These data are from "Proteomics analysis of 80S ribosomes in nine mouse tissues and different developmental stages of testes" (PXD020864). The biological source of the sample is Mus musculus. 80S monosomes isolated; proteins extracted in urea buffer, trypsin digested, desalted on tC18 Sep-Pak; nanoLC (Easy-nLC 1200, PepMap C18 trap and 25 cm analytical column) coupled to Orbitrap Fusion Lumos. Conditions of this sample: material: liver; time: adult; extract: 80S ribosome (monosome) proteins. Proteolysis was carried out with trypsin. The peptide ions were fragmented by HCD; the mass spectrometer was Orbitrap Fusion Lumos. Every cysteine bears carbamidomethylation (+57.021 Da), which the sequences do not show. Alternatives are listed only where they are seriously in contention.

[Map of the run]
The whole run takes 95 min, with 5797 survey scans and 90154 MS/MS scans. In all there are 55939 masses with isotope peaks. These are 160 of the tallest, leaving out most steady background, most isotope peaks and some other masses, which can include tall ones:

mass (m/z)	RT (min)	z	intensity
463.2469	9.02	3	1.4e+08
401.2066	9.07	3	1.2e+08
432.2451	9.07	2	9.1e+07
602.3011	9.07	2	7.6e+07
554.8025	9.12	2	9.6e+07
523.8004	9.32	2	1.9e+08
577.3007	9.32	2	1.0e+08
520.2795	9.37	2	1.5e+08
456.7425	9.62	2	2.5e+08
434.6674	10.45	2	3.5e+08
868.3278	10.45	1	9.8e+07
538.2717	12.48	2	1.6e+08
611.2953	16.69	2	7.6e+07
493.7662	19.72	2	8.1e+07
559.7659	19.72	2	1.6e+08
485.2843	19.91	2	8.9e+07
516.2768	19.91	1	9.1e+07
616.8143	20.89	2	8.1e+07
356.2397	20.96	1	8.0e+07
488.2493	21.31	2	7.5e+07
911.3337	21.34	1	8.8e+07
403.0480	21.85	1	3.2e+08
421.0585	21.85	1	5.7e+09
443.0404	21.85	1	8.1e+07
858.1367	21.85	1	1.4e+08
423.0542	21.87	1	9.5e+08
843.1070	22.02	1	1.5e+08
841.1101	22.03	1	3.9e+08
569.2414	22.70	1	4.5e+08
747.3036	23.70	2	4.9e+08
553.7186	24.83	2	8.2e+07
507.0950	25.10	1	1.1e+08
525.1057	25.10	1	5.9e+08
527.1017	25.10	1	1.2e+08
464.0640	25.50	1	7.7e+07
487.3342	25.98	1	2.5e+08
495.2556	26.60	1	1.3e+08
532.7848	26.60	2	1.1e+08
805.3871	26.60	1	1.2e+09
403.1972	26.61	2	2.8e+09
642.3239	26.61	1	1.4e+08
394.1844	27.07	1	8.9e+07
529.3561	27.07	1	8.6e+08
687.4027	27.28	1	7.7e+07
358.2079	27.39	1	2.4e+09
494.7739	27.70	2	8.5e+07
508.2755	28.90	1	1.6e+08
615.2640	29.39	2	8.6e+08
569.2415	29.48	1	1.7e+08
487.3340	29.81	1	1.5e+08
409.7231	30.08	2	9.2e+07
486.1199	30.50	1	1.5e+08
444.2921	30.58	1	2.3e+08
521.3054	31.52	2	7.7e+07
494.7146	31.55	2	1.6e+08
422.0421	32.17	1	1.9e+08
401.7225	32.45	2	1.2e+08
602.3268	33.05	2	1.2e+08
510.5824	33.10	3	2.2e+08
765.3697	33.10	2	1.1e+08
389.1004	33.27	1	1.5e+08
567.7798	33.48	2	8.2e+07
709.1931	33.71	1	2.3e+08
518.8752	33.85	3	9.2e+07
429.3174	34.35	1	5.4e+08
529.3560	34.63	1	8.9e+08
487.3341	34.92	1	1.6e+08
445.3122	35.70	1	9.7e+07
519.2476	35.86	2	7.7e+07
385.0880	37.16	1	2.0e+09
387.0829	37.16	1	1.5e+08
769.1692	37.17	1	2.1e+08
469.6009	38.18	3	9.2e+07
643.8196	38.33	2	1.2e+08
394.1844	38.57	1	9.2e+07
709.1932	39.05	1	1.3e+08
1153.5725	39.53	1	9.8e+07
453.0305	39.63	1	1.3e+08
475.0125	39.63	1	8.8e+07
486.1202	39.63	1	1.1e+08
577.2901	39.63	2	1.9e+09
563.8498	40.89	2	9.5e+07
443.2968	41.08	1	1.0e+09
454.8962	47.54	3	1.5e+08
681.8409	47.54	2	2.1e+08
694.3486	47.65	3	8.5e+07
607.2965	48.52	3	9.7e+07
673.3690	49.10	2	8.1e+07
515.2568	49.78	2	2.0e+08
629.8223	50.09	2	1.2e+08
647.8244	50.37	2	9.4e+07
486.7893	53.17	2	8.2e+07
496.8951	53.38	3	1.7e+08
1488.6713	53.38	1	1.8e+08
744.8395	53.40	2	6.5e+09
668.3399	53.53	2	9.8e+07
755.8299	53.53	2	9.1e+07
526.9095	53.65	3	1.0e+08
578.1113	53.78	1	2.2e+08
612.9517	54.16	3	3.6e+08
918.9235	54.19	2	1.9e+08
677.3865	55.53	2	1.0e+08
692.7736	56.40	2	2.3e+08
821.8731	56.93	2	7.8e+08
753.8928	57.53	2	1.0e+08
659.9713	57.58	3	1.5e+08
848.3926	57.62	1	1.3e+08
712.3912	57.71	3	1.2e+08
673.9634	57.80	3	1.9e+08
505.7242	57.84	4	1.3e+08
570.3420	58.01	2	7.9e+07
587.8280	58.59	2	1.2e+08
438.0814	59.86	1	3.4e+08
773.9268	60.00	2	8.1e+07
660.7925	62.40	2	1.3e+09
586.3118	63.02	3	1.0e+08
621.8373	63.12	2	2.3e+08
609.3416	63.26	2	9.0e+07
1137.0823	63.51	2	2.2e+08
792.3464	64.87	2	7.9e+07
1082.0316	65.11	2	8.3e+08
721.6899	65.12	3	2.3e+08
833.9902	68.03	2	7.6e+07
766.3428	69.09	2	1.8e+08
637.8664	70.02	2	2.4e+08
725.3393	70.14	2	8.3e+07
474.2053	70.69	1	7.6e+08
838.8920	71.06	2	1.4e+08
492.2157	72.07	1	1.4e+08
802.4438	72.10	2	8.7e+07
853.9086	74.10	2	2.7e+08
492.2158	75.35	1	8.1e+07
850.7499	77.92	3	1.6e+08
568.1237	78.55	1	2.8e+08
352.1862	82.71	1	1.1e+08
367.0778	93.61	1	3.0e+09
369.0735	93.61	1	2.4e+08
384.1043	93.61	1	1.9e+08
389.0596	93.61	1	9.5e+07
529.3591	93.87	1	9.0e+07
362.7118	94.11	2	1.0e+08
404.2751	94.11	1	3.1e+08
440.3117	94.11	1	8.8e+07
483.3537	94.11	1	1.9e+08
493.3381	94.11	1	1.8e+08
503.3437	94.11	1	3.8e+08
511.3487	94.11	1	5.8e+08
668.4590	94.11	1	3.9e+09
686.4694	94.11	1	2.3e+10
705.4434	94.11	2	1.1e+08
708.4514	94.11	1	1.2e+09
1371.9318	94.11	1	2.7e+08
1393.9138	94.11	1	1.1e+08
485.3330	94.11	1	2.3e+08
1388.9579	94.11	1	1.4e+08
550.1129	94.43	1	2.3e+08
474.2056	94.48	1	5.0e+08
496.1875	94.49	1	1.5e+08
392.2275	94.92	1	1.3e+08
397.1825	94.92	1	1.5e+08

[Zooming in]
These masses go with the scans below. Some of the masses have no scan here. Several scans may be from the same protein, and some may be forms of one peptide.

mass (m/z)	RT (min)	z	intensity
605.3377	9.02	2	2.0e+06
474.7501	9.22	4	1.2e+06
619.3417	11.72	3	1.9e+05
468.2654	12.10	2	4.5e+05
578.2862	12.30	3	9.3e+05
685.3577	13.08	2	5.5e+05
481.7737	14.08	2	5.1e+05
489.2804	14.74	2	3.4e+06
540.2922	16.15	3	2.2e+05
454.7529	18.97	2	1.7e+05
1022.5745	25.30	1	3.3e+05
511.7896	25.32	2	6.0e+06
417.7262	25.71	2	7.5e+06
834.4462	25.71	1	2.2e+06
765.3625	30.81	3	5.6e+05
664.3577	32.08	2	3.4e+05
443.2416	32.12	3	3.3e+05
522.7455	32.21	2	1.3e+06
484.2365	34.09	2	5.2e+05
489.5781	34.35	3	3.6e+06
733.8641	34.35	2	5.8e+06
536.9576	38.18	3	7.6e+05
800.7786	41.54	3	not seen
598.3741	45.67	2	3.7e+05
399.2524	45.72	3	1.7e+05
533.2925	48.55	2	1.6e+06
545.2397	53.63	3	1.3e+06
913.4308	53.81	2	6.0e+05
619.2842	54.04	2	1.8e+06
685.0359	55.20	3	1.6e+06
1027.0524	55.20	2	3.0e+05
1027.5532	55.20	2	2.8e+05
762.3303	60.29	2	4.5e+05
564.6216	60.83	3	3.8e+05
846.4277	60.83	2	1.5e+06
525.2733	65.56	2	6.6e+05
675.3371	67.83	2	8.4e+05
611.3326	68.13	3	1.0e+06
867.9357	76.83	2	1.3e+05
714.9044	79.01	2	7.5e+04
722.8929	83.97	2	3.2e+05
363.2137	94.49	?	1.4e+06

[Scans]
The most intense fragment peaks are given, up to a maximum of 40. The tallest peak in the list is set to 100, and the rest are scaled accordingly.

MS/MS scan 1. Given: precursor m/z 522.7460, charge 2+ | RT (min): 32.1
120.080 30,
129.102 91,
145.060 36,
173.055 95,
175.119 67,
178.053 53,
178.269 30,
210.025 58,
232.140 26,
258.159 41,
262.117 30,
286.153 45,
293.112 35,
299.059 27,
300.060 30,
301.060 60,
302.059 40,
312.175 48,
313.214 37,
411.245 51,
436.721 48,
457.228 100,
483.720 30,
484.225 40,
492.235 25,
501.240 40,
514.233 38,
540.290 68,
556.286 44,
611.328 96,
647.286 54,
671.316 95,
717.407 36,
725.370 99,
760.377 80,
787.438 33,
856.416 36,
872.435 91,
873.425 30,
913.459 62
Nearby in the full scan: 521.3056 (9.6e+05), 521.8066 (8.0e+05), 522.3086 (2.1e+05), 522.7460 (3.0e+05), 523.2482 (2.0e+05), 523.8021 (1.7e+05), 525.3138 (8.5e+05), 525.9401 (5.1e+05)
Peaks accounted for: imm. F at 120.08, y1 at 175.12, y8²⁺ at 457.23, precursor-NH3²⁺ at 514.23, y4 at 556.29, y5 at 671.32, y7 at 856.42, y8 at 913.46
Sequences that fit:
- MGGKDFSFR, highly likely, 90%
From: Atlastin-3 (Atl3, Q91YH5)

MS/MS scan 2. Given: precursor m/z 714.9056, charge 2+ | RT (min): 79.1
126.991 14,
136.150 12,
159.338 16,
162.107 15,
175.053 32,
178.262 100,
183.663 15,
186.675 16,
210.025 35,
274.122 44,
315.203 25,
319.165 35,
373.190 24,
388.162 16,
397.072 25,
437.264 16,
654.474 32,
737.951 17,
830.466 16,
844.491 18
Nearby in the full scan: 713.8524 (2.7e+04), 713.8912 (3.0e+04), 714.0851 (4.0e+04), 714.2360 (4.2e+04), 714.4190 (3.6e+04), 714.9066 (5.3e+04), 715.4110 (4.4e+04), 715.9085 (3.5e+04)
Peaks accounted for: b1 at 175.05, b2 at 274.12, y3 at 315.20, b3 at 373.19, int LCN at 388.16
Sequences that fit:
- (carb)-MVVLLCNLKPAK, less likely, 35%
- another sequence or form, more likely than not, 65%
From: Aminoacyl tRNA synthase complex-interacting multifunctional protein 1 (Aimp1, P31230), if the peptide is right

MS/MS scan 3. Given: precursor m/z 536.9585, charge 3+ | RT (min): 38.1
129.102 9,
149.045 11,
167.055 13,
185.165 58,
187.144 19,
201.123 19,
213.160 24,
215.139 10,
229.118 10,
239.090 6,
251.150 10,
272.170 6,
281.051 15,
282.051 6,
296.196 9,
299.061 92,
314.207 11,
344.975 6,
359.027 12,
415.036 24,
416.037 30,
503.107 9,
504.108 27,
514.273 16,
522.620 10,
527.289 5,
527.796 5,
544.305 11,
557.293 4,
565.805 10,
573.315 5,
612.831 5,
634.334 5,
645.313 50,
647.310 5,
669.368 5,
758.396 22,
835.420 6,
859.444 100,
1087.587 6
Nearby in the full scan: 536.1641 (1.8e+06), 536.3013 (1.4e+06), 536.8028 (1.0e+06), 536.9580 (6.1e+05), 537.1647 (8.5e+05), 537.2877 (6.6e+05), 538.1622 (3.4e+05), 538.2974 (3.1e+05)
Peaks accounted for: y1-H2O at 129.10, a2 at 201.12, b2 at 229.12, a3 at 314.21, y9-NH3²⁺ at 557.29, y9²⁺ at 565.81, y10²⁺ at 634.33
Sequences that fit:
- DLLHPSLEEEKK(carb)K, less likely, 15%
- DLLHPSLEEEK(carb)KK, less likely, 15%
- another sequence or form, more likely than not, 70%
The site of the modification is ambiguous.
From: Small ribosomal subunit protein eS27-like (Rps27l, Q6ZWY3), if the peptide is right

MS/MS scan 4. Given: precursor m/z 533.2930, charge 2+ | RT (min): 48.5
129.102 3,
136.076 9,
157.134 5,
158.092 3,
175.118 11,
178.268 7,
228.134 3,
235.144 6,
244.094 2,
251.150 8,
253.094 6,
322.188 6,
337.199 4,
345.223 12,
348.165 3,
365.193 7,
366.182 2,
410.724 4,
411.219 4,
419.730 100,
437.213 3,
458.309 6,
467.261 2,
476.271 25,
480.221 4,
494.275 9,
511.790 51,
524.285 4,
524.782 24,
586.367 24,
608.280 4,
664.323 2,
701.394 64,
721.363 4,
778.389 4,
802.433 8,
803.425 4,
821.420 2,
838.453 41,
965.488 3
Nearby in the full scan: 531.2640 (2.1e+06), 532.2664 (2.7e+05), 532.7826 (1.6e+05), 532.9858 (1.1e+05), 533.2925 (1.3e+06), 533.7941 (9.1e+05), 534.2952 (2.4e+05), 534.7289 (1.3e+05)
Peaks accounted for: y1-NH3 at 158.09, y1 at 175.12, b2 at 228.13, int DQ at 244.09, int LH at 251.15, int HD at 253.09, a3 at 337.20, y3 at 345.22, b3 at 365.19, y7-H2O²⁺ at 410.72, y7-NH3²⁺ at 411.22, y7²⁺ at 419.73, y4 at 458.31, y8-H2O²⁺ at 467.26, y8²⁺ at 476.27, b4 at 480.22, precursor-H2O²⁺ at 524.29, precursor-NH3²⁺ at 524.78, y5 at 586.37, b5 at 608.28, y6 at 701.39, b6 at 721.36, b7 at 778.39, y7-NH3 at 821.42, y7 at 838.45
Sequences that fit:
- (carb)-ALHDQLGLR, more likely than not, 80%
- another sequence or form, less likely, 20%
From: Long-chain fatty acid transport protein 2 (Slc27a2, O35488), if the peptide is right

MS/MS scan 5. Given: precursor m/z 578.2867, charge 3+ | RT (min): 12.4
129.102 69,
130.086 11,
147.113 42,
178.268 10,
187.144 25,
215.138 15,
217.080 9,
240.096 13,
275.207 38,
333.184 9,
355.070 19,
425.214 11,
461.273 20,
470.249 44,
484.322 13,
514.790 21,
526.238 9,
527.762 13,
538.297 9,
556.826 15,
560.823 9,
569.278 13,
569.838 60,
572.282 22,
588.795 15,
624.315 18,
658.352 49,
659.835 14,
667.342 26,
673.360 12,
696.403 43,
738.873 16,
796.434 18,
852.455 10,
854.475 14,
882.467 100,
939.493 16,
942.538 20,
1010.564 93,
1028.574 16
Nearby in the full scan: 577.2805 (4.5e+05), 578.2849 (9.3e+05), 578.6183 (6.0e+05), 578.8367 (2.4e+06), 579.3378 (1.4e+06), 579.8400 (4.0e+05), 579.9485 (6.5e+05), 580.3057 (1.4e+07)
Peaks accounted for: b2-NH3 at 240.10, y3 at 333.18, precursor-H2O³⁺ at 572.28, y11²⁺ at 588.80, y12²⁺ at 624.32, y6 at 658.35, y13²⁺ at 659.84, y15²⁺ at 738.87
Sequences that fit:
- QQSAAASTDSKPIDASR, highly likely, 90%
From: Aminoacyl tRNA synthase complex-interacting multifunctional protein 1 (Aimp1, P31230)

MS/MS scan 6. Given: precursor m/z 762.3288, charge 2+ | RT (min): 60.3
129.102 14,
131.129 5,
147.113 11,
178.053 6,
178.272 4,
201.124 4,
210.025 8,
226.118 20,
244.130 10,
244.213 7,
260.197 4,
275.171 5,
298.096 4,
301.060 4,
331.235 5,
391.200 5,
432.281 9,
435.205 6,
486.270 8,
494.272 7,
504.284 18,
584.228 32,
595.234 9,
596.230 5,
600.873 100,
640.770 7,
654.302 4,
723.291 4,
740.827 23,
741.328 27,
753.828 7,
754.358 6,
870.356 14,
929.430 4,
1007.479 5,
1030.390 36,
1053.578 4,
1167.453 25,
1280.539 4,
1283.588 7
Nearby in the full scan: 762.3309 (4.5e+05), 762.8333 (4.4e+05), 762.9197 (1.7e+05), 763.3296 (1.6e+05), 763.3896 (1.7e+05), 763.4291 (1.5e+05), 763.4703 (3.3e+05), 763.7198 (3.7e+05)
Peaks accounted for: y1-H2O at 129.10, y1 at 147.11, y2-NH3 at 201.12, b2-H2O at 226.12, b2 at 244.13, y3 at 275.17, int HC at 298.10, y4 at 435.21, b4 at 494.27, y9²⁺ at 584.23, y5 at 595.23, y10²⁺ at 640.77, b5 at 654.30, y6 at 723.29, y7 at 870.36, b7 at 929.43, y8 at 1030.39, y9 at 1167.45, y10 at 1280.54
Sequences that fit:
- (carb)-SLLHCFQCCGAK, highly likely, 85%
- another sequence or form, less likely, 15%
From: Long-chain fatty acid transport protein 2 (Slc27a2, O35488)

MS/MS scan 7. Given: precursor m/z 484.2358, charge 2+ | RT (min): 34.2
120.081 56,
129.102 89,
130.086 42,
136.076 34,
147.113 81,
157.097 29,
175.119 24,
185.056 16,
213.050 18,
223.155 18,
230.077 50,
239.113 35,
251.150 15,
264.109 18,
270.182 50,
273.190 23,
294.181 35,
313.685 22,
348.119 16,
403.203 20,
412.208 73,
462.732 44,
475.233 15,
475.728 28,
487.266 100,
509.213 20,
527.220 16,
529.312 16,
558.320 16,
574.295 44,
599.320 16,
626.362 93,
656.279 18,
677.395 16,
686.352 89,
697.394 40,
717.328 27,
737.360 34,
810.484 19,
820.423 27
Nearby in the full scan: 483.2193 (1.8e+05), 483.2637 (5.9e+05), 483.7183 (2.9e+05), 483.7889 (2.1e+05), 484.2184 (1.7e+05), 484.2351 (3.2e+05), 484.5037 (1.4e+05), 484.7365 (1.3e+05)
Peaks accounted for: imm. F at 120.08, y1-H2O at 129.10, y1-NH3 at 130.09, y1 at 147.11, y2 at 294.18, y7-H2O²⁺ at 403.20, y7²⁺ at 412.21, precursor-H2O²⁺ at 475.23, b5-H2O at 509.21, b5 at 527.22, y5 at 599.32, b6-H2O at 656.28, y6 at 686.35
Sequences that fit:
- (carb)-THSASFFK, highly likely, 90%
From: D-dopachrome decarboxylase (Ddt, O35215)

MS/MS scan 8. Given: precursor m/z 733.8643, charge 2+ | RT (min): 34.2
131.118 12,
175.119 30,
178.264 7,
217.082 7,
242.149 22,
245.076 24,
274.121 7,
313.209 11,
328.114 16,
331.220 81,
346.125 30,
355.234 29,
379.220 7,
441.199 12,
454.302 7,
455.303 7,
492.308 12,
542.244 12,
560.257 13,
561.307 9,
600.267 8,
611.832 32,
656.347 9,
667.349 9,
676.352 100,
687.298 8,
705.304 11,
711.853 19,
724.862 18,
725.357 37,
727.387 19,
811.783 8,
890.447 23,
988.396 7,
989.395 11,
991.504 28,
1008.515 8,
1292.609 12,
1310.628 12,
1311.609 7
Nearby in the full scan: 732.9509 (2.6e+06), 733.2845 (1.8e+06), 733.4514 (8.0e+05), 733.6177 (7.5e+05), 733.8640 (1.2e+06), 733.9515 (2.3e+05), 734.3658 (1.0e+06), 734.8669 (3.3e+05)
Peaks accounted for: y1 at 175.12, a2 at 217.08, b2 at 245.08, y2-H2O at 313.21, b3-H2O at 328.11, y2 at 331.22, b3 at 346.13, b4-H2O at 441.20, b5-H2O at 542.24, b5 at 560.26, y9²⁺ at 561.31, y10²⁺ at 611.83, y5-NH3 at 656.35, y11-H2O²⁺ at 667.35, y11²⁺ at 676.35, b6-H2O at 705.30, precursor-H2O²⁺ at 724.86, precursor-NH3²⁺ at 725.36, y6-NH3 at 727.39, y7-NH3 at 890.45, y8-NH3 at 991.50, y8 at 1008.52, b11 at 1292.61
Sequences that fit:
- DETLTYAQVDRR, almost certain, 99%
From: Long-chain fatty acid transport protein 2 (Slc27a2, O35488)

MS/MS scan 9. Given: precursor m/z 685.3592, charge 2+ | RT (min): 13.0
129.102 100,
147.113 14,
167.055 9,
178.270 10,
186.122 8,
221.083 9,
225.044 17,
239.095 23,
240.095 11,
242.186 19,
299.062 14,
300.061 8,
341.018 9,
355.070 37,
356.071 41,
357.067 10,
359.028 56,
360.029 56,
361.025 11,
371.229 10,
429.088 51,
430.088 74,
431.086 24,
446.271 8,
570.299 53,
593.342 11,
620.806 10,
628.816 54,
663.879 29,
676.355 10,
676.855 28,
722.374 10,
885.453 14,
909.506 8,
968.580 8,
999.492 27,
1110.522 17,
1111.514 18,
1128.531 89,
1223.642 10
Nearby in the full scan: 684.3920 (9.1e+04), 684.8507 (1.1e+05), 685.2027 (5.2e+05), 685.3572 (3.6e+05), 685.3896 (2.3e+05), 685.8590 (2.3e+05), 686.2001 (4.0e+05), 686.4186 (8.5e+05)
Peaks accounted for: y1-H2O at 129.10, y1 at 147.11, b2 at 242.19, b3 at 371.23, y4 at 446.27, y5 at 593.34, y10²⁺ at 628.82, precursor-H2O²⁺ at 676.36, y7 at 885.45, y8 at 999.49, y9-H2O at 1110.52, y9-NH3 at 1111.51, y9 at 1128.53
Sequences that fit:
- IKENYEFNGKK, almost certain, 99%
From: Long-chain fatty acid transport protein 2 (Slc27a2, O35488)

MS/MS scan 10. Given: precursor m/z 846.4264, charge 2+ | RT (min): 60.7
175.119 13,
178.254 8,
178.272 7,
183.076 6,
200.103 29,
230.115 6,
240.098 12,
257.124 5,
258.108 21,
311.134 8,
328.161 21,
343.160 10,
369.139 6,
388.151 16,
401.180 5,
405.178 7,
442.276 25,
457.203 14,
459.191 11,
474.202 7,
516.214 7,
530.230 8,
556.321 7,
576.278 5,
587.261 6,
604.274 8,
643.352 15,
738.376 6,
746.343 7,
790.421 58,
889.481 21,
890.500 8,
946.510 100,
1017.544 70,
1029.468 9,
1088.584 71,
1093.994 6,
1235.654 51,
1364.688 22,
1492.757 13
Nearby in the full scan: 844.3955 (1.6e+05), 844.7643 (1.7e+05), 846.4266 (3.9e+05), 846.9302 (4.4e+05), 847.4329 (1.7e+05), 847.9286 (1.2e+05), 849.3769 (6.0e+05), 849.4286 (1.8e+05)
Peaks accounted for: y1 at 175.12, b2-NH3 at 183.08, b2 at 200.10, int QE-CO at 230.12, int QE-H2O at 240.10, int QQ at 257.12, int QE at 258.11, b3-NH3 at 311.13, b3 at 328.16, int QEF at 405.18, y4 at 442.28, b4 at 457.20, y5 at 556.32, a5 at 576.28, b5 at 604.27, y6 at 643.35, y14-NH3²⁺ at 738.38, b7 at 746.34, y7 at 790.42, y8 at 889.48, y9 at 946.51, y10 at 1017.54, y11 at 1088.58, y12 at 1235.65, y13 at 1364.69, y14 at 1492.76
Sequences that fit:
- AQQEFAAGVFSNPAVR, almost certain, 99%
From: Secretory carrier-associated membrane protein 3 (Scamp3, O35609)

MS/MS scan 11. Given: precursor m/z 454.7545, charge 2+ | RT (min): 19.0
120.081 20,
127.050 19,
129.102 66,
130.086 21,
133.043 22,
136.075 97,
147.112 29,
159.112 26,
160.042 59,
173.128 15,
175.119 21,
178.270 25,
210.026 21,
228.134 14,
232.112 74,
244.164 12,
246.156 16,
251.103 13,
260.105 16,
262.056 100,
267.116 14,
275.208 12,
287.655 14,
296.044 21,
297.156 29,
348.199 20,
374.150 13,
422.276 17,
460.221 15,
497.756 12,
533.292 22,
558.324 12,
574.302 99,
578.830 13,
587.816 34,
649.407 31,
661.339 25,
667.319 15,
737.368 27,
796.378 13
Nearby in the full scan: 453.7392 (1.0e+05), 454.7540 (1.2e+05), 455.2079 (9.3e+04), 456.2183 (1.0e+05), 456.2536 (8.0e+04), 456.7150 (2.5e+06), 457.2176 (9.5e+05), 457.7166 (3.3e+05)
Peaks accounted for: imm. F at 120.08, y1-H2O at 129.10, y1-NH3 at 130.09, a1 at 133.04, y1 at 147.11, a2 at 232.11, b2 at 260.11, y2 at 275.21, b3 at 374.15, y3 at 422.28, y5 at 649.41
Sequences that fit:
- CVNLFKK, almost certain, 98%
From: Protein mono-ADP-ribosyltransferase PARP4 (Parp4, E9PYK3)

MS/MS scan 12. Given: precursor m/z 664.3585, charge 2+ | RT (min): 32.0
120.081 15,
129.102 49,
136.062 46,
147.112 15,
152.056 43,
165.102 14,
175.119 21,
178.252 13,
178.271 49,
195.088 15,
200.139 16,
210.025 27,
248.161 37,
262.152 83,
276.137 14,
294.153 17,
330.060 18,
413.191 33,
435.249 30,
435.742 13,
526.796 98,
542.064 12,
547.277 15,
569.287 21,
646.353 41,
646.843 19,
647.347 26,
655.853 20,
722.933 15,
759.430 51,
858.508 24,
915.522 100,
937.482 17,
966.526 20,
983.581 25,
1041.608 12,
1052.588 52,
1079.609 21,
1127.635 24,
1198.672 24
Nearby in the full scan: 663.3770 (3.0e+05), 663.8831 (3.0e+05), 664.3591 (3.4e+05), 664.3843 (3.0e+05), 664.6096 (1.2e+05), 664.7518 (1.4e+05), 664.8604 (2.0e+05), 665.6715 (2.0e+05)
Peaks accounted for: imm. F at 120.08, y1 at 175.12, int HG at 195.09, y2 at 262.15, b2 at 276.14, b3 at 413.19, y10²⁺ at 526.80, y5 at 547.28, b5 at 569.29, y6 at 646.35, precursor-NH3²⁺ at 655.85, y7 at 759.43, y8 at 858.51, y9 at 915.52, y10 at 1052.59
Sequences that fit:
- FQHGVIVAVDSR, almost certain, 99%
From: Proteasome subunit beta type-8 (Psmb8, P28063)

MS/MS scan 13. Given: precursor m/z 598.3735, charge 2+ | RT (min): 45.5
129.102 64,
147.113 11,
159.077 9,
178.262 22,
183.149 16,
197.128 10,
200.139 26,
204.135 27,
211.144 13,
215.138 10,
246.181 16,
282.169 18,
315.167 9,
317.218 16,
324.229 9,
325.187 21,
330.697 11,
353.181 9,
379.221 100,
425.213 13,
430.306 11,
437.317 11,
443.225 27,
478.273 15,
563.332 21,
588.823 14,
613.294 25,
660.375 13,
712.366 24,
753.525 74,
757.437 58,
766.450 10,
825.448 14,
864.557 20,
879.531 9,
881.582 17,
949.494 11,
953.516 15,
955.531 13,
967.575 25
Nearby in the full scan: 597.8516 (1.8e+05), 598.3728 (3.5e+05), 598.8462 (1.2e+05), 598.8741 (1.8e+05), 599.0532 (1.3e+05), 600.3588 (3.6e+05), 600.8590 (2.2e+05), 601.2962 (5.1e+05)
Peaks accounted for: y1-H2O at 129.10, y1 at 147.11, a2 at 159.08, y2 at 204.14, b3 at 315.17, y3 at 317.22, int PLL at 324.23, b4-H2O at 425.21, y4 at 430.31, b4 at 443.23, y7 at 753.53, b7 at 766.45, y8-NH3 at 864.56, b8 at 879.53, y8 at 881.58
Sequences that fit:
- DAKQPLLIIGK, almost certain, 99%
From: 2-hydroxyacyl-CoA lyase 1 (Hacl1, Q9QXE0)
Likely co-fragmented peptide: NLPLPPPPPPR, 2+, precursor 597.85. Ions: b3 at 325.19, y5 at 563.33, y7 at 757.44, y9 at 967.58

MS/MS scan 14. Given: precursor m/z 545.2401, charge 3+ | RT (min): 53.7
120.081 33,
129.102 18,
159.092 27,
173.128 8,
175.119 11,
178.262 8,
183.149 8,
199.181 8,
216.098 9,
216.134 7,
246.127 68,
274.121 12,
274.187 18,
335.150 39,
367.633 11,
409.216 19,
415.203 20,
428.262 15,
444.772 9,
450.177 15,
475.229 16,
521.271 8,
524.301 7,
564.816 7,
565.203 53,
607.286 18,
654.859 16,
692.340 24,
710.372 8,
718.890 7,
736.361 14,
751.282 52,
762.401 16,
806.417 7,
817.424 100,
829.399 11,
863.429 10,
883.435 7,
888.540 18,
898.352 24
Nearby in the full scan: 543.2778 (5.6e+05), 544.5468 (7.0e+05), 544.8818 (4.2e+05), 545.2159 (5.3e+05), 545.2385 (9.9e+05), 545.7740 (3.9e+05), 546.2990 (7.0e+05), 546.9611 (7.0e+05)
Peaks accounted for: imm. F at 120.08, imm. W at 159.09, y1 at 175.12, b2 at 216.13, y2 at 335.15, y5-NH3²⁺ at 367.63, y3 at 450.18, b5 at 521.27, y4 at 565.20, b7 at 736.36, y5 at 751.28, b8 at 883.44, y6 at 898.35
Sequences that fit:
- SKFSASQFWDDCR, almost certain, 99%
From: Long-chain fatty acid transport protein 2 (Slc27a2, O35488)

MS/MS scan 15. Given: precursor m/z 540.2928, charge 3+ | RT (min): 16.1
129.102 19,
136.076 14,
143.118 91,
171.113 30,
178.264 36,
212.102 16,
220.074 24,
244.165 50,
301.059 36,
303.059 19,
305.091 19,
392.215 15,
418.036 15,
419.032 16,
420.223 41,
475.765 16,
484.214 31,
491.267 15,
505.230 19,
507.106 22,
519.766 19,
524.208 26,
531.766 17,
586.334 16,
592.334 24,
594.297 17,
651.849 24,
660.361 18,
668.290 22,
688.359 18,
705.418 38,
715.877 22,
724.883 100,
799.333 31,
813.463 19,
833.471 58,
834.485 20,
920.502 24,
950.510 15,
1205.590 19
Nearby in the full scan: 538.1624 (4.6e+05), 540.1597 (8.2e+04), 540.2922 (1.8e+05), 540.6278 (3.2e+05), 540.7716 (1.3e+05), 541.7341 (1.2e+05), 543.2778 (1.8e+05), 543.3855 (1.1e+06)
Peaks accounted for: y1-H2O at 129.10, a2 at 143.12, b2 at 171.11, y2 at 244.17, y8²⁺ at 475.77, y11-NH3²⁺ at 651.85, y11²⁺ at 660.36, b12²⁺ at 688.36, y12-H2O²⁺ at 715.88, y12²⁺ at 724.88, y7 at 813.46, y8 at 950.51
Sequences that fit:
- AVEQQLHGNRLEPK, highly likely, 90%
From: Protein mono-ADP-ribosyltransferase PARP4 (Parp4, E9PYK3)
Likely co-fragmented peptide: CSGALTVSSAK, 2+, precursor 540.77. Ions: b3 at 305.09, y4 at 392.22, y6 at 592.33, y7 at 705.42, y9 at 833.47, y10 at 920.50

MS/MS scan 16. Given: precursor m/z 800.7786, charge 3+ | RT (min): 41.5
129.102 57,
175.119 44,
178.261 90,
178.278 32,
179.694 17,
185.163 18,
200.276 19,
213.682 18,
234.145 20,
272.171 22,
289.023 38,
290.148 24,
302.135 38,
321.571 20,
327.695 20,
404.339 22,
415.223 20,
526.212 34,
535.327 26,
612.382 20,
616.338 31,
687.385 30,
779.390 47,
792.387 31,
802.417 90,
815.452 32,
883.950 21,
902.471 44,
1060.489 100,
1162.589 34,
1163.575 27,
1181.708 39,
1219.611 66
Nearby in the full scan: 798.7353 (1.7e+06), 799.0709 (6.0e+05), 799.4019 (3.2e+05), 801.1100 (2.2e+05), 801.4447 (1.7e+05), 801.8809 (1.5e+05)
Peaks accounted for: y1 at 175.12, y2 at 290.15, b6-H2O at 612.38, y5 at 616.34, y6 at 687.39, y7 at 815.45, y8 at 902.47, y10 at 1162.59, b12 at 1181.71, y11 at 1219.61
Sequences that fit:
- KVISTTKAPAAIGPYSQAVQVDR, highly likely, 90%
From: 2-iminobutanoate/2-iminopropanoate deaminase (Rida, P52760)

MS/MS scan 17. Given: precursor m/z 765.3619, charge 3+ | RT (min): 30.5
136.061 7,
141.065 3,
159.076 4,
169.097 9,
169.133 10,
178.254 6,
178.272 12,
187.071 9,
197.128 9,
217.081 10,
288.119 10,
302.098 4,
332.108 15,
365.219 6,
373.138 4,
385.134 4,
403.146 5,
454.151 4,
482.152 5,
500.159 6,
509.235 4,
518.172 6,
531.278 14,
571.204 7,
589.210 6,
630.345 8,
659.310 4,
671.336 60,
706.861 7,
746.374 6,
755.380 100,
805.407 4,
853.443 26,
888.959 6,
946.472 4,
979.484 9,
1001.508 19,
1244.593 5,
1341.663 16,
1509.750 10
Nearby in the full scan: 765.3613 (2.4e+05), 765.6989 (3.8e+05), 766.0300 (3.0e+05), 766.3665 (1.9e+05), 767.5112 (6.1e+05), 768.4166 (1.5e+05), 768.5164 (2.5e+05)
Peaks accounted for: a2 at 159.08, int AP at 169.10, int PV-CO at 169.13, b2 at 187.07, int PV at 197.13, int DT at 217.08, b3 at 288.12, int DDA at 302.10, int DTD at 332.11, int APVP at 365.22, b4-H2O at 385.13, b4 at 403.15, b5-H2O at 500.16, int PAPAGD at 509.24, b5 at 518.17, y5 at 531.28, b6-H2O at 571.20, b6 at 589.21, y6 at 630.35, y13²⁺ at 671.34, y14²⁺ at 706.86, y15-H2O²⁺ at 746.37, y15²⁺ at 755.38, y17²⁺ at 853.44, y18²⁺ at 888.96, y19²⁺ at 946.47, y13 at 1341.66, y15 at 1509.75
Sequences that fit:
- ADTDDAPVPAPAGDQKDVPASEK, almost certain, 99%
From: Nucleobindin-1 (Nucb1, Q02819)

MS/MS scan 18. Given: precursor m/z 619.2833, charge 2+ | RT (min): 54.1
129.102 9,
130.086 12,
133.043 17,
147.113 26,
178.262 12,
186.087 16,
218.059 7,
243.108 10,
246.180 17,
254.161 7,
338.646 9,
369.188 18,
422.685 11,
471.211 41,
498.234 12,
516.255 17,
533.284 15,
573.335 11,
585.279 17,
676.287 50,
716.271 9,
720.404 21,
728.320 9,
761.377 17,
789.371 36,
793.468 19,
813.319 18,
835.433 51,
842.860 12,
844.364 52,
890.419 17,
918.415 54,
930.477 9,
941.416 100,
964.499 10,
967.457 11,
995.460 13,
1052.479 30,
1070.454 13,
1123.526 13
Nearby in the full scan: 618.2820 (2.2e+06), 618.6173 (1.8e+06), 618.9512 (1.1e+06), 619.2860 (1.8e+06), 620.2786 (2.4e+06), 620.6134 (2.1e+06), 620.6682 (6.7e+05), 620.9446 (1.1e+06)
Peaks accounted for: y1-H2O at 129.10, y1-NH3 at 130.09, imm. C(cam) at 133.04, y1 at 147.11, b2 at 186.09, b3 at 243.11, y2 at 246.18, y8²⁺ at 498.23, y5 at 573.34, y6 at 720.40, y7 at 835.43, y8 at 995.46, y9 at 1052.48, y10 at 1123.53
Sequences that fit:
- (carb)-AAGCDFNNVVK, highly likely, 85%
- another sequence or form, less likely, 15%
From: 2-iminobutanoate/2-iminopropanoate deaminase (Rida, P52760)

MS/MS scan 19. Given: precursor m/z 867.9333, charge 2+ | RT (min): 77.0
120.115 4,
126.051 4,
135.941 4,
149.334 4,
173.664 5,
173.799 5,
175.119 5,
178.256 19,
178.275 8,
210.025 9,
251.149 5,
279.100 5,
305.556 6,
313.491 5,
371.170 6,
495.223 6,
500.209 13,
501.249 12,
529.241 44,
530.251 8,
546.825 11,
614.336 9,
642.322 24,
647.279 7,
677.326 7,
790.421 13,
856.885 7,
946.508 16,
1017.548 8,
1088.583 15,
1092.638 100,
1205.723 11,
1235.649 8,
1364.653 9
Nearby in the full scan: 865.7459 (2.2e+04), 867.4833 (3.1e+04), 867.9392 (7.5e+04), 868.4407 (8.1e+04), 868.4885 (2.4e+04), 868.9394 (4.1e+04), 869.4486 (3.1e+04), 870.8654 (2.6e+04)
Peaks accounted for: y1 at 175.12, b3 at 371.17, b4 at 500.21, b5 at 647.28, y7 at 790.42, y9 at 946.51, y10 at 1017.55, y11 at 1088.58, y12 at 1235.65
Sequences that fit:
- (carb)-AQQEFAAGVFSNPAVR, about even, 40%
- another sequence or form, about even, 60%
From: Secretory carrier-associated membrane protein 3 (Scamp3, O35609), if the peptide is right

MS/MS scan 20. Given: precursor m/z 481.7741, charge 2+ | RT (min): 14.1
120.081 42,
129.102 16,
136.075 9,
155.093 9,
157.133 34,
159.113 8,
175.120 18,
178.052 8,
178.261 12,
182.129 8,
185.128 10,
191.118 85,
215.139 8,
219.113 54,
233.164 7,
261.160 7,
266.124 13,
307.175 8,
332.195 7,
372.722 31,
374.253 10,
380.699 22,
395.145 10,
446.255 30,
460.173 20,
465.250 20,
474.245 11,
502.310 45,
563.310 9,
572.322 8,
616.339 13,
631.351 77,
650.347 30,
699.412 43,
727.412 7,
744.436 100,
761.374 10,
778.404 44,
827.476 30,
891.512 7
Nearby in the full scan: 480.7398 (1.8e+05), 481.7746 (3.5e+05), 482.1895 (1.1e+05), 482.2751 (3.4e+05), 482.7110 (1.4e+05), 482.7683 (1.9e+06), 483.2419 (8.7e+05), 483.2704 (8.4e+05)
Peaks accounted for: imm. F at 120.08, y1-H2O at 129.10, a2 at 191.12, b2 at 219.11, int FL-CO at 233.16, int FL at 261.16, y5-H2O²⁺ at 307.18, b3 at 332.20, y6²⁺ at 372.72, y3 at 374.25, y7²⁺ at 446.26, y4 at 502.31, y5 at 631.35, y6-NH3 at 727.41, y6 at 744.44, y7 at 891.51
Sequences that fit:
- AFLEQARK, almost certain, 99%
From: Long-chain fatty acid transport protein 2 (Slc27a2, O35488)

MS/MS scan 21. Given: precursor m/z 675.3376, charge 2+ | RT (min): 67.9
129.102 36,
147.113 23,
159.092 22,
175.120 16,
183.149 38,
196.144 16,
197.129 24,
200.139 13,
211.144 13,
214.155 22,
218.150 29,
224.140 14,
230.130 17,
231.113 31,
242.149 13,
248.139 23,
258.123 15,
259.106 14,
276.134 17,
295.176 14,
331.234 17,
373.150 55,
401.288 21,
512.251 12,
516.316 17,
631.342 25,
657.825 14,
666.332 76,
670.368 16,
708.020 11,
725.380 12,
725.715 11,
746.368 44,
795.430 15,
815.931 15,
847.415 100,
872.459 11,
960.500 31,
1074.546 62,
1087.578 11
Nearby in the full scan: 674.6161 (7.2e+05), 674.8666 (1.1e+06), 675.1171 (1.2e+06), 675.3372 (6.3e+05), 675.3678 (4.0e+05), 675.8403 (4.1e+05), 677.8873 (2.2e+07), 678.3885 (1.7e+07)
Peaks accounted for: y1 at 175.12, a2 at 248.14, b2-H2O at 258.12, b2-NH3 at 259.11, b2 at 276.13, b3-NH3 at 373.15, y3 at 401.29, y4 at 516.32, y5 at 631.34, precursor-H2O²⁺ at 666.33, y6 at 746.37, y7 at 847.42, y8 at 960.50, y9 at 1074.55
Sequences that fit:
- QFNLTDDDLLR, almost certain, 99%
From: 1,4-alpha-glucan-branching enzyme (Gbe1, Q9D6Y9)

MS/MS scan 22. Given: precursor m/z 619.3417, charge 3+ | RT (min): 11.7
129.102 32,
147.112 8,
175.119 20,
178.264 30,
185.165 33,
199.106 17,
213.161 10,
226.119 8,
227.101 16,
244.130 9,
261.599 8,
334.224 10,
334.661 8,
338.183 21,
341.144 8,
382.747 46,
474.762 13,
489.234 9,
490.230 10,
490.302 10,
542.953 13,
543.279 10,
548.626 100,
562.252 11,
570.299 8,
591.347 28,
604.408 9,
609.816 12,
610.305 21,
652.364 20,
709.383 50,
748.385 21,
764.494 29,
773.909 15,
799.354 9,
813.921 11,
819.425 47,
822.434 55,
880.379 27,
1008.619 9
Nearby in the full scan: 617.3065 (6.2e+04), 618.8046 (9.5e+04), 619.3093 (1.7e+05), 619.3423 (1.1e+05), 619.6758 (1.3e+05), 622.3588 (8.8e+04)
Peaks accounted for: y1 at 175.12, a2 at 185.17, b2 at 213.16, int GPA at 226.12, y5²⁺ at 334.22, int PEN at 341.14, y6²⁺ at 382.75, y15³⁺ at 548.63, y12²⁺ at 652.36, y13²⁺ at 709.38, y6 at 764.49, y14²⁺ at 773.91, y15-NH3²⁺ at 813.92, y15²⁺ at 822.43
Sequences that fit:
- VIPENGPAAQDPHKVKR, highly likely, 90%
From: 2-oxoglutarate dehydrogenase complex component E1 (Ogdh, Q60597)

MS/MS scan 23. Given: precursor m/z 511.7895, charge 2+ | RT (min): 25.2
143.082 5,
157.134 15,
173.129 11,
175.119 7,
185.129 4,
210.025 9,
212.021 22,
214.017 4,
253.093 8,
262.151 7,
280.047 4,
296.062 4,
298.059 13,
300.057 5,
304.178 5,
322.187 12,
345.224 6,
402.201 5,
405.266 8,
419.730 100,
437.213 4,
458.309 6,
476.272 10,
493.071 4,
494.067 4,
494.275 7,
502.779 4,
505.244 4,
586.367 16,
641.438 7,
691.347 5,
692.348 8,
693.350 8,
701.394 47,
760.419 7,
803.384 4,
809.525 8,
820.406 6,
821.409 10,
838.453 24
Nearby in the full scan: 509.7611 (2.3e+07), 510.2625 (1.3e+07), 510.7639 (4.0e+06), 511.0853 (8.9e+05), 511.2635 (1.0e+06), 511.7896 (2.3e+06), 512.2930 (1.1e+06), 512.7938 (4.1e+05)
Peaks accounted for: a2 at 157.13, y1 at 175.12, b2 at 185.13, int HD at 253.09, b3-H2O at 304.18, b3 at 322.19, y3 at 345.22, y7²⁺ at 419.73, b4 at 437.21, y4 at 458.31, y8²⁺ at 476.27, y5 at 586.37, y6 at 701.39, y7 at 838.45
Sequences that fit:
- ALHDQLGLR, almost certain, 99%
From: Long-chain fatty acid transport protein 2 (Slc27a2, O35488)

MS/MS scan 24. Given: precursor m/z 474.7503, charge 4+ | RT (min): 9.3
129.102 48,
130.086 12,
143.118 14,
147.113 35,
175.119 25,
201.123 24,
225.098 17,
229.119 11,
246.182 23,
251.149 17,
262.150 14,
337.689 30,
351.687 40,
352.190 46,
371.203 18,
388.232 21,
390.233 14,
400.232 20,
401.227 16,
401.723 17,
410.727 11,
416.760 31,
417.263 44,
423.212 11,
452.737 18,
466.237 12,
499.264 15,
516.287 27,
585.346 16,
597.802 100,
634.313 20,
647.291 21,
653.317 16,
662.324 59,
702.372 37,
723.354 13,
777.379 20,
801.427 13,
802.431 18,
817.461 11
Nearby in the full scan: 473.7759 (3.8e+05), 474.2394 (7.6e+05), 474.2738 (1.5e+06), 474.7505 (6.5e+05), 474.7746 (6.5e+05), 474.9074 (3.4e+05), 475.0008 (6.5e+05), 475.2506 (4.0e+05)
Peaks accounted for: y1 at 175.12, b2 at 251.15, y3-NH3 at 371.20, y3 at 388.23, b10³⁺ at 423.21, y4-NH3 at 499.26, y4 at 516.29, b10²⁺ at 634.31
Sequences that fit:
- LHVKEHQHEEIQNVR, highly likely, 90%
From: Atlastin-3 (Atl3, Q91YH5)

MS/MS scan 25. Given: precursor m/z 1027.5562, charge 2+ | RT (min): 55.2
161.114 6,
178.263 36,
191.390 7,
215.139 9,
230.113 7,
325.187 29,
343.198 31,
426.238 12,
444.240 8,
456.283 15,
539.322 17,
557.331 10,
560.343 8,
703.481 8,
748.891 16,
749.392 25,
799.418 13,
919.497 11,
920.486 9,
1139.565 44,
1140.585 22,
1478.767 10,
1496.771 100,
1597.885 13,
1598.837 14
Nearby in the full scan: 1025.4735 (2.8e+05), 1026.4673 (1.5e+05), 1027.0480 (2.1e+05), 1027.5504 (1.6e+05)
Peaks accounted for: b2 at 215.14, int TQ at 230.11, b3-H2O at 325.19, b3 at 343.20, b4 at 456.28, b5-H2O at 539.32, b5 at 557.33, y14²⁺ at 748.89, y14²⁺+i at 749.39, y15²⁺ at 799.42, y9 at 919.50, y11 at 1139.57, y14-H2O at 1478.77, y14 at 1496.77
Sequences that fit:
- ITQLTPFIGYAGGKTQTEK via the M+1 peak, highly likely, 90%
From: Long-chain fatty acid transport protein 2 (Slc27a2, O35488)

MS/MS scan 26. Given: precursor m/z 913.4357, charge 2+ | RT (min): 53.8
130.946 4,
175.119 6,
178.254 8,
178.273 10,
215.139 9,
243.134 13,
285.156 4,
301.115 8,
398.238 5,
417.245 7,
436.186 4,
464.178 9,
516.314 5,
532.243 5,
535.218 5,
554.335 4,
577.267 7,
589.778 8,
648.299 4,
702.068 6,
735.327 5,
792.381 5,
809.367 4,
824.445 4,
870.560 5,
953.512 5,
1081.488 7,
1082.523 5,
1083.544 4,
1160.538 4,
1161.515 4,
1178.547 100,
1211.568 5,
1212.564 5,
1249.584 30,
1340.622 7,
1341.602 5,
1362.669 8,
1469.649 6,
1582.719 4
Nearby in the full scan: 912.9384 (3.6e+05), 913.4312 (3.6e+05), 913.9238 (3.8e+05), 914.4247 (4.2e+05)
Peaks accounted for: y1 at 175.12, a2 at 215.14, b2 at 243.13, y11²⁺ at 735.33, y6 at 824.45, y8 at 1082.52, y9 at 1211.57, y9+i at 1212.56, y10 at 1340.62, y11 at 1469.65, y12 at 1582.72
Sequences that fit:
- EIIEEEEEINYMKR via the M+1 peak, almost certain, 99%
From: Iodotyrosine deiodinase 1 (Iyd, Q9DCX8)

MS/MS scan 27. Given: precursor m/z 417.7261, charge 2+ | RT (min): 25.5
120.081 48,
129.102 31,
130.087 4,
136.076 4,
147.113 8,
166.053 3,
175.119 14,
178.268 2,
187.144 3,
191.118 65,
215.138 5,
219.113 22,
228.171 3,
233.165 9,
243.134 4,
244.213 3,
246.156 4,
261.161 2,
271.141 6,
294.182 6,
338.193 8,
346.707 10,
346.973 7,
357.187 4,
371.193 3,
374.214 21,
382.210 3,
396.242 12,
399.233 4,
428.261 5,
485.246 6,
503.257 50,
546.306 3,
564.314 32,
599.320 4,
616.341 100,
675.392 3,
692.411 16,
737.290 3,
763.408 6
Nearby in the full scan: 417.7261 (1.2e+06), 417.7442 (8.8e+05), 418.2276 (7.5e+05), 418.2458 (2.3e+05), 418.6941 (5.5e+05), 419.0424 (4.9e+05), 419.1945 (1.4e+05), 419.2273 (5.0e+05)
Relative to scan 20, this peptide measures about 128.10 Da lighter. Shared peaks include scan 20's b2. Shifted by that mass: that scan's y3 to 246.16 (y2 here), y4 to 374.21 (y3 here), y5 to 503.26 (y4 here), y6 to 616.34 (y5 here), y7 to 763.41 (y6 here).
Peaks accounted for: imm. F at 120.08, y1 at 175.12, a2 at 191.12, int LE-CO at 215.14, b2 at 219.11, int FL-CO at 233.17, int LE at 243.13, y2 at 246.16, int FL at 261.16, y3-NH3 at 357.19, int LEQ at 371.19, y3 at 374.21, y6²⁺ at 382.21, y4-H2O at 485.25, y4 at 503.26, y5-NH3 at 599.32, y5 at 616.34, y6 at 763.41
Sequences that fit:
- AFLEQAR, almost certain, 99%
From: Long-chain fatty acid transport protein 2 (Slc27a2, O35488)

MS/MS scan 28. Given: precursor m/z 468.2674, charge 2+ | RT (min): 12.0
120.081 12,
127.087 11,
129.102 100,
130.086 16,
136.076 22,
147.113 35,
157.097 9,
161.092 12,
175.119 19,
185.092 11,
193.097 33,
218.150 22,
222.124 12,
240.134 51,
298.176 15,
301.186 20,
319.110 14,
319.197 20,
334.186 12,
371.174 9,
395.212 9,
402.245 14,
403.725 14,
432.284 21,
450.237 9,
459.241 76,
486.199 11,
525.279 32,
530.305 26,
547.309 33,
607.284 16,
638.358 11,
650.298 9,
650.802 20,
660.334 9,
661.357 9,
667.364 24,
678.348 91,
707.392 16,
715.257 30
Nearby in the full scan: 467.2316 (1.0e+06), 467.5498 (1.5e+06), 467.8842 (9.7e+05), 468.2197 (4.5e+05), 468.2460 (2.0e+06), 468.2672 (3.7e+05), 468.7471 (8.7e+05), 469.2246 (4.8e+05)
Peaks accounted for: y1-H2O at 129.10, y1-NH3 at 130.09, y1 at 147.11, a2 at 157.10, b2 at 185.09, b3 at 298.18, b8²⁺ at 395.21, y5 at 525.28, y6 at 638.36
Sequences that fit:
- SPLIPHGSK, highly likely, 90%
From: 1,4-alpha-glucan-branching enzyme (Gbe1, Q9D6Y9)
Likely co-fragmented peptide: EKMDLTAK, 2+, precursor 468.25. Ions: y2 at 218.15, y3 at 319.20, y4 at 432.28, y5 at 547.31, y6 at 678.35

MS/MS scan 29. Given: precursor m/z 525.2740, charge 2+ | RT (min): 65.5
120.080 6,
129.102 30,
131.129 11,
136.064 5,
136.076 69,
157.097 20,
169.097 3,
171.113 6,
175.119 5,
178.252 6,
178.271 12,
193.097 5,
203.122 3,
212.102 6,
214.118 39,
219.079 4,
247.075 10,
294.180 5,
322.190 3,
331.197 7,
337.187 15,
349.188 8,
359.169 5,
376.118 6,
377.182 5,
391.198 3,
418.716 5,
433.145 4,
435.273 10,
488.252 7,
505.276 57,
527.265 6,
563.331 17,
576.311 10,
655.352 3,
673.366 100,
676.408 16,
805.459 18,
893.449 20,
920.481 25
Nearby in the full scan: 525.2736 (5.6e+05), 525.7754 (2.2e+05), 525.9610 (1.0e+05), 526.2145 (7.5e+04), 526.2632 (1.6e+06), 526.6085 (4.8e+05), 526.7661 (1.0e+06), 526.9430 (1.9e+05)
Peaks accounted for: imm. F at 120.08, a1 at 129.10, imm. Y at 136.08, b1 at 157.10, int PA at 169.10, int PN at 212.10, b2 at 214.12, y2 at 294.18, y6²⁺ at 337.19, a3 at 349.19, b3-H2O at 359.17, b3 at 377.18, y3-NH3 at 391.20, y7²⁺ at 418.72, y4-NH3 at 488.25, y4 at 505.28, b5-H2O at 527.27, y5 at 576.31, y6 at 673.37, y8 at 893.45
Sequences that fit:
- (carb)-IGYPAPNFK, highly likely, 90%
From: Peroxiredoxin-1 (Prdx1, P35700)

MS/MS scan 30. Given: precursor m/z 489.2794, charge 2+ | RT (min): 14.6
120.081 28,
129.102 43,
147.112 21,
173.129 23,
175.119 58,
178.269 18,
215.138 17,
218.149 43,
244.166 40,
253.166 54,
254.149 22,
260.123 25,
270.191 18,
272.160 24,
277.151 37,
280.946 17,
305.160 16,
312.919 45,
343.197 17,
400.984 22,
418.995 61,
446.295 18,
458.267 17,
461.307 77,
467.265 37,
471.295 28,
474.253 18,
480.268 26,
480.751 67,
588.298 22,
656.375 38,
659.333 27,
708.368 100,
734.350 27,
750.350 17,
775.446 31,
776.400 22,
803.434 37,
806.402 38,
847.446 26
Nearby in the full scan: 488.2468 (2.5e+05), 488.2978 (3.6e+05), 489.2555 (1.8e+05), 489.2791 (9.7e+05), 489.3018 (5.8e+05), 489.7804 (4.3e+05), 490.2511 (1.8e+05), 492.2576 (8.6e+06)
Peaks accounted for: imm. F at 120.08, y1 at 175.12, b2-NH3 at 253.17, b2 at 270.19, y2-NH3 at 305.16, b4 at 458.27, precursor-H2O²⁺ at 480.27, b6 at 656.38, y6 at 708.37, a7 at 775.45, b7 at 803.43, y7-NH3 at 847.45
Sequences that fit:
- IRTSPTFR, highly likely, 95%
From: Large ribosomal subunit protein uL23 (Rpl23a, P62751)

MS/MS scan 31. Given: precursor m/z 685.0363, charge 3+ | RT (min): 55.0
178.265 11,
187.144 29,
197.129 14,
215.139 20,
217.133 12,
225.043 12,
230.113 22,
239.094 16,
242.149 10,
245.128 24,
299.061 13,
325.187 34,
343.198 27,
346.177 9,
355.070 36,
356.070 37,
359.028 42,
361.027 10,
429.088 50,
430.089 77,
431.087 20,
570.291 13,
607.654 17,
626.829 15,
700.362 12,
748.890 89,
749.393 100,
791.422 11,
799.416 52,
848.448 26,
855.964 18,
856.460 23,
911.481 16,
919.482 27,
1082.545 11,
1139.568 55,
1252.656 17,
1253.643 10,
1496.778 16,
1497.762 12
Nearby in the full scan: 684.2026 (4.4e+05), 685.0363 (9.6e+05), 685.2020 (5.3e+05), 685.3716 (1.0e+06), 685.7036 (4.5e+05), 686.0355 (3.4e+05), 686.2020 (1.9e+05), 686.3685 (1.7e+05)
Peaks accounted for: a2 at 187.14, b2-H2O at 197.13, b2 at 215.14, int PF-CO at 217.13, int TQ at 230.11, int QL at 242.15, int PF at 245.13, b3-H2O at 325.19, b3 at 343.20, int TPF at 346.18, y11²⁺ at 570.29, y12²⁺ at 626.83, y13²⁺ at 700.36, y14²⁺ at 748.89, y14²⁺+i at 749.39, y7 at 791.42, y15²⁺ at 799.42, y8 at 848.45, y16²⁺ at 855.96, y16²⁺+i at 856.46, y17-NH3²⁺ at 911.48, y9 at 919.48, y10 at 1082.55, y11 at 1139.57, y12 at 1252.66, y14 at 1496.78
Sequences that fit:
- ITQLTPFIGYAGGKTQTEK, almost certain, 99%
From: Long-chain fatty acid transport protein 2 (Slc27a2, O35488)

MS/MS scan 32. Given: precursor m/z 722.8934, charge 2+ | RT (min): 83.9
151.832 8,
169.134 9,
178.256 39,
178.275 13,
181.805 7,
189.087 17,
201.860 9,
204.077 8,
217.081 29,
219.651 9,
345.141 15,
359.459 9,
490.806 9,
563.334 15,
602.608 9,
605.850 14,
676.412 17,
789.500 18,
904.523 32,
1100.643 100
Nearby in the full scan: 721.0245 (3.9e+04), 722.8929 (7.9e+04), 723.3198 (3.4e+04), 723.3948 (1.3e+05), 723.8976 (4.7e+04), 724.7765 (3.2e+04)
Peaks accounted for: a2 at 189.09, b2 at 217.08, b3 at 345.14, y4 at 563.33, y10-H2O²⁺ at 605.85, y5 at 676.41, y6 at 789.50, y7 at 904.52, y9 at 1100.64
Sequences that fit:
- SEQPVDILQIFR, almost certain, 99%
From: Protein mono-ADP-ribosyltransferase PARP4 (Parp4, E9PYK3)

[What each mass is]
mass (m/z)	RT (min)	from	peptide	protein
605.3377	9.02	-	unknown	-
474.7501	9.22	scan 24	LHVKEHQHEEIQNVR	Atl3
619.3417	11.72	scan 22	VIPENGPAAQDPHKVKR	Ogdh
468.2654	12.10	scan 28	SPLIPHGSK	Gbe1
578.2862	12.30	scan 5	QQSAAASTDSKPIDASR	Aimp1
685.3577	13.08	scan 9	IKENYEFNGKK	Slc27a2
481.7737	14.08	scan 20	AFLEQARK	Slc27a2
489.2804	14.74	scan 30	IRTSPTFR	Rpl23a
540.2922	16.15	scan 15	AVEQQLHGNRLEPK	Parp4
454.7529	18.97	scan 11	CVNLFKK	Parp4
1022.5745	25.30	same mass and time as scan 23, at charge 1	ALHDQLGLR	Slc27a2
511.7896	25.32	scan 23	ALHDQLGLR	Slc27a2
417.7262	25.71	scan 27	AFLEQAR	Slc27a2
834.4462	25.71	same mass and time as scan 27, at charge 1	AFLEQAR	Slc27a2
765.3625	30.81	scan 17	ADTDDAPVPAPAGDQKDVPASEK	Nucb1
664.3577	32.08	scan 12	FQHGVIVAVDSR	Psmb8
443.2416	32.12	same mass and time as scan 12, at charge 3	FQHGVIVAVDSR	Psmb8
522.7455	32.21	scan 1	MGGKDFSFR	Atl3
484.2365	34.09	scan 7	(carb)-THSASFFK	Ddt
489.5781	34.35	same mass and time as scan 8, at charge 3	DETLTYAQVDRR	Slc27a2
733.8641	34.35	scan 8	DETLTYAQVDRR	Slc27a2
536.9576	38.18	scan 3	DLLHPSLEEEKK(carb)K (only a guess)	Rps27l, if the peptide is right
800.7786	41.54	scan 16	KVISTTKAPAAIGPYSQAVQVDR	Rida
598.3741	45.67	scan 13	DAKQPLLIIGK	Hacl1
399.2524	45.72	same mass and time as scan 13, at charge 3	DAKQPLLIIGK	Hacl1
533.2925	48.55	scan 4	(carb)-ALHDQLGLR (uncertain)	Slc27a2, if the peptide is right
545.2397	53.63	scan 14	SKFSASQFWDDCR	Slc27a2
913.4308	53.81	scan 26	EIIEEEEEINYMKR via the M+1 peak	Iyd
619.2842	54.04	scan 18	(carb)-AAGCDFNNVVK	Rida
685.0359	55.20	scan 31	ITQLTPFIGYAGGKTQTEK	Slc27a2
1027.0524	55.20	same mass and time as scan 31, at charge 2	ITQLTPFIGYAGGKTQTEK	Slc27a2
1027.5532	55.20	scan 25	ITQLTPFIGYAGGKTQTEK via the M+1 peak	Slc27a2
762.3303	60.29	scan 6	(carb)-SLLHCFQCCGAK	Slc27a2
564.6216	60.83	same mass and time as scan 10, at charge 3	AQQEFAAGVFSNPAVR	Scamp3
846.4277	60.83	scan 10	AQQEFAAGVFSNPAVR	Scamp3
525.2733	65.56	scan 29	(carb)-IGYPAPNFK	Prdx1
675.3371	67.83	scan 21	QFNLTDDDLLR	Gbe1
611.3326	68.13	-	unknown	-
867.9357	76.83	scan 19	(carb)-AQQEFAAGVFSNPAVR (only a guess)	Scamp3, if the peptide is right
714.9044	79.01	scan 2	(carb)-MVVLLCNLKPAK (only a guess)	Aimp1, if the peptide is right
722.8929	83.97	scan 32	SEQPVDILQIFR	Parp4
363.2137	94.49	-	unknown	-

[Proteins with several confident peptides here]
- Scans 1 and 24: 2 peptides of Atlastin-3 (Atl3, Q91YH5). These scans cover residues 236-250 and 404-412 of its 541 residues.
- Scans 6, 8, 9, 14, 20, 23, 25, 27 and 31: 8 peptides of Long-chain fatty acid transport protein 2 (Slc27a2, O35488). These scans cover residues 58-65, 76-87, 94-102, 142-153, 290-302, 429-447 and 531-541 of its 620 residues. Scan 4 may belong here too.
- Scans 11, 15 and 32: 3 peptides of Protein mono-ADP-ribosyltransferase PARP4 (Parp4, E9PYK3). These scans cover residues 398-409, 503-509 and 1303-1316 of its 1969 residues.
- Scans 16 and 18: 2 peptides of 2-iminobutanoate/2-iminopropanoate deaminase (Rida, P52760). These scans cover residues 7-29 and 68-78 of its 135 residues.
- Scans 21 and 28: 2 peptides of 1,4-alpha-glucan-branching enzyme (Gbe1, Q9D6Y9). These scans cover residues 133-141 and 566-576 of its 702 residues.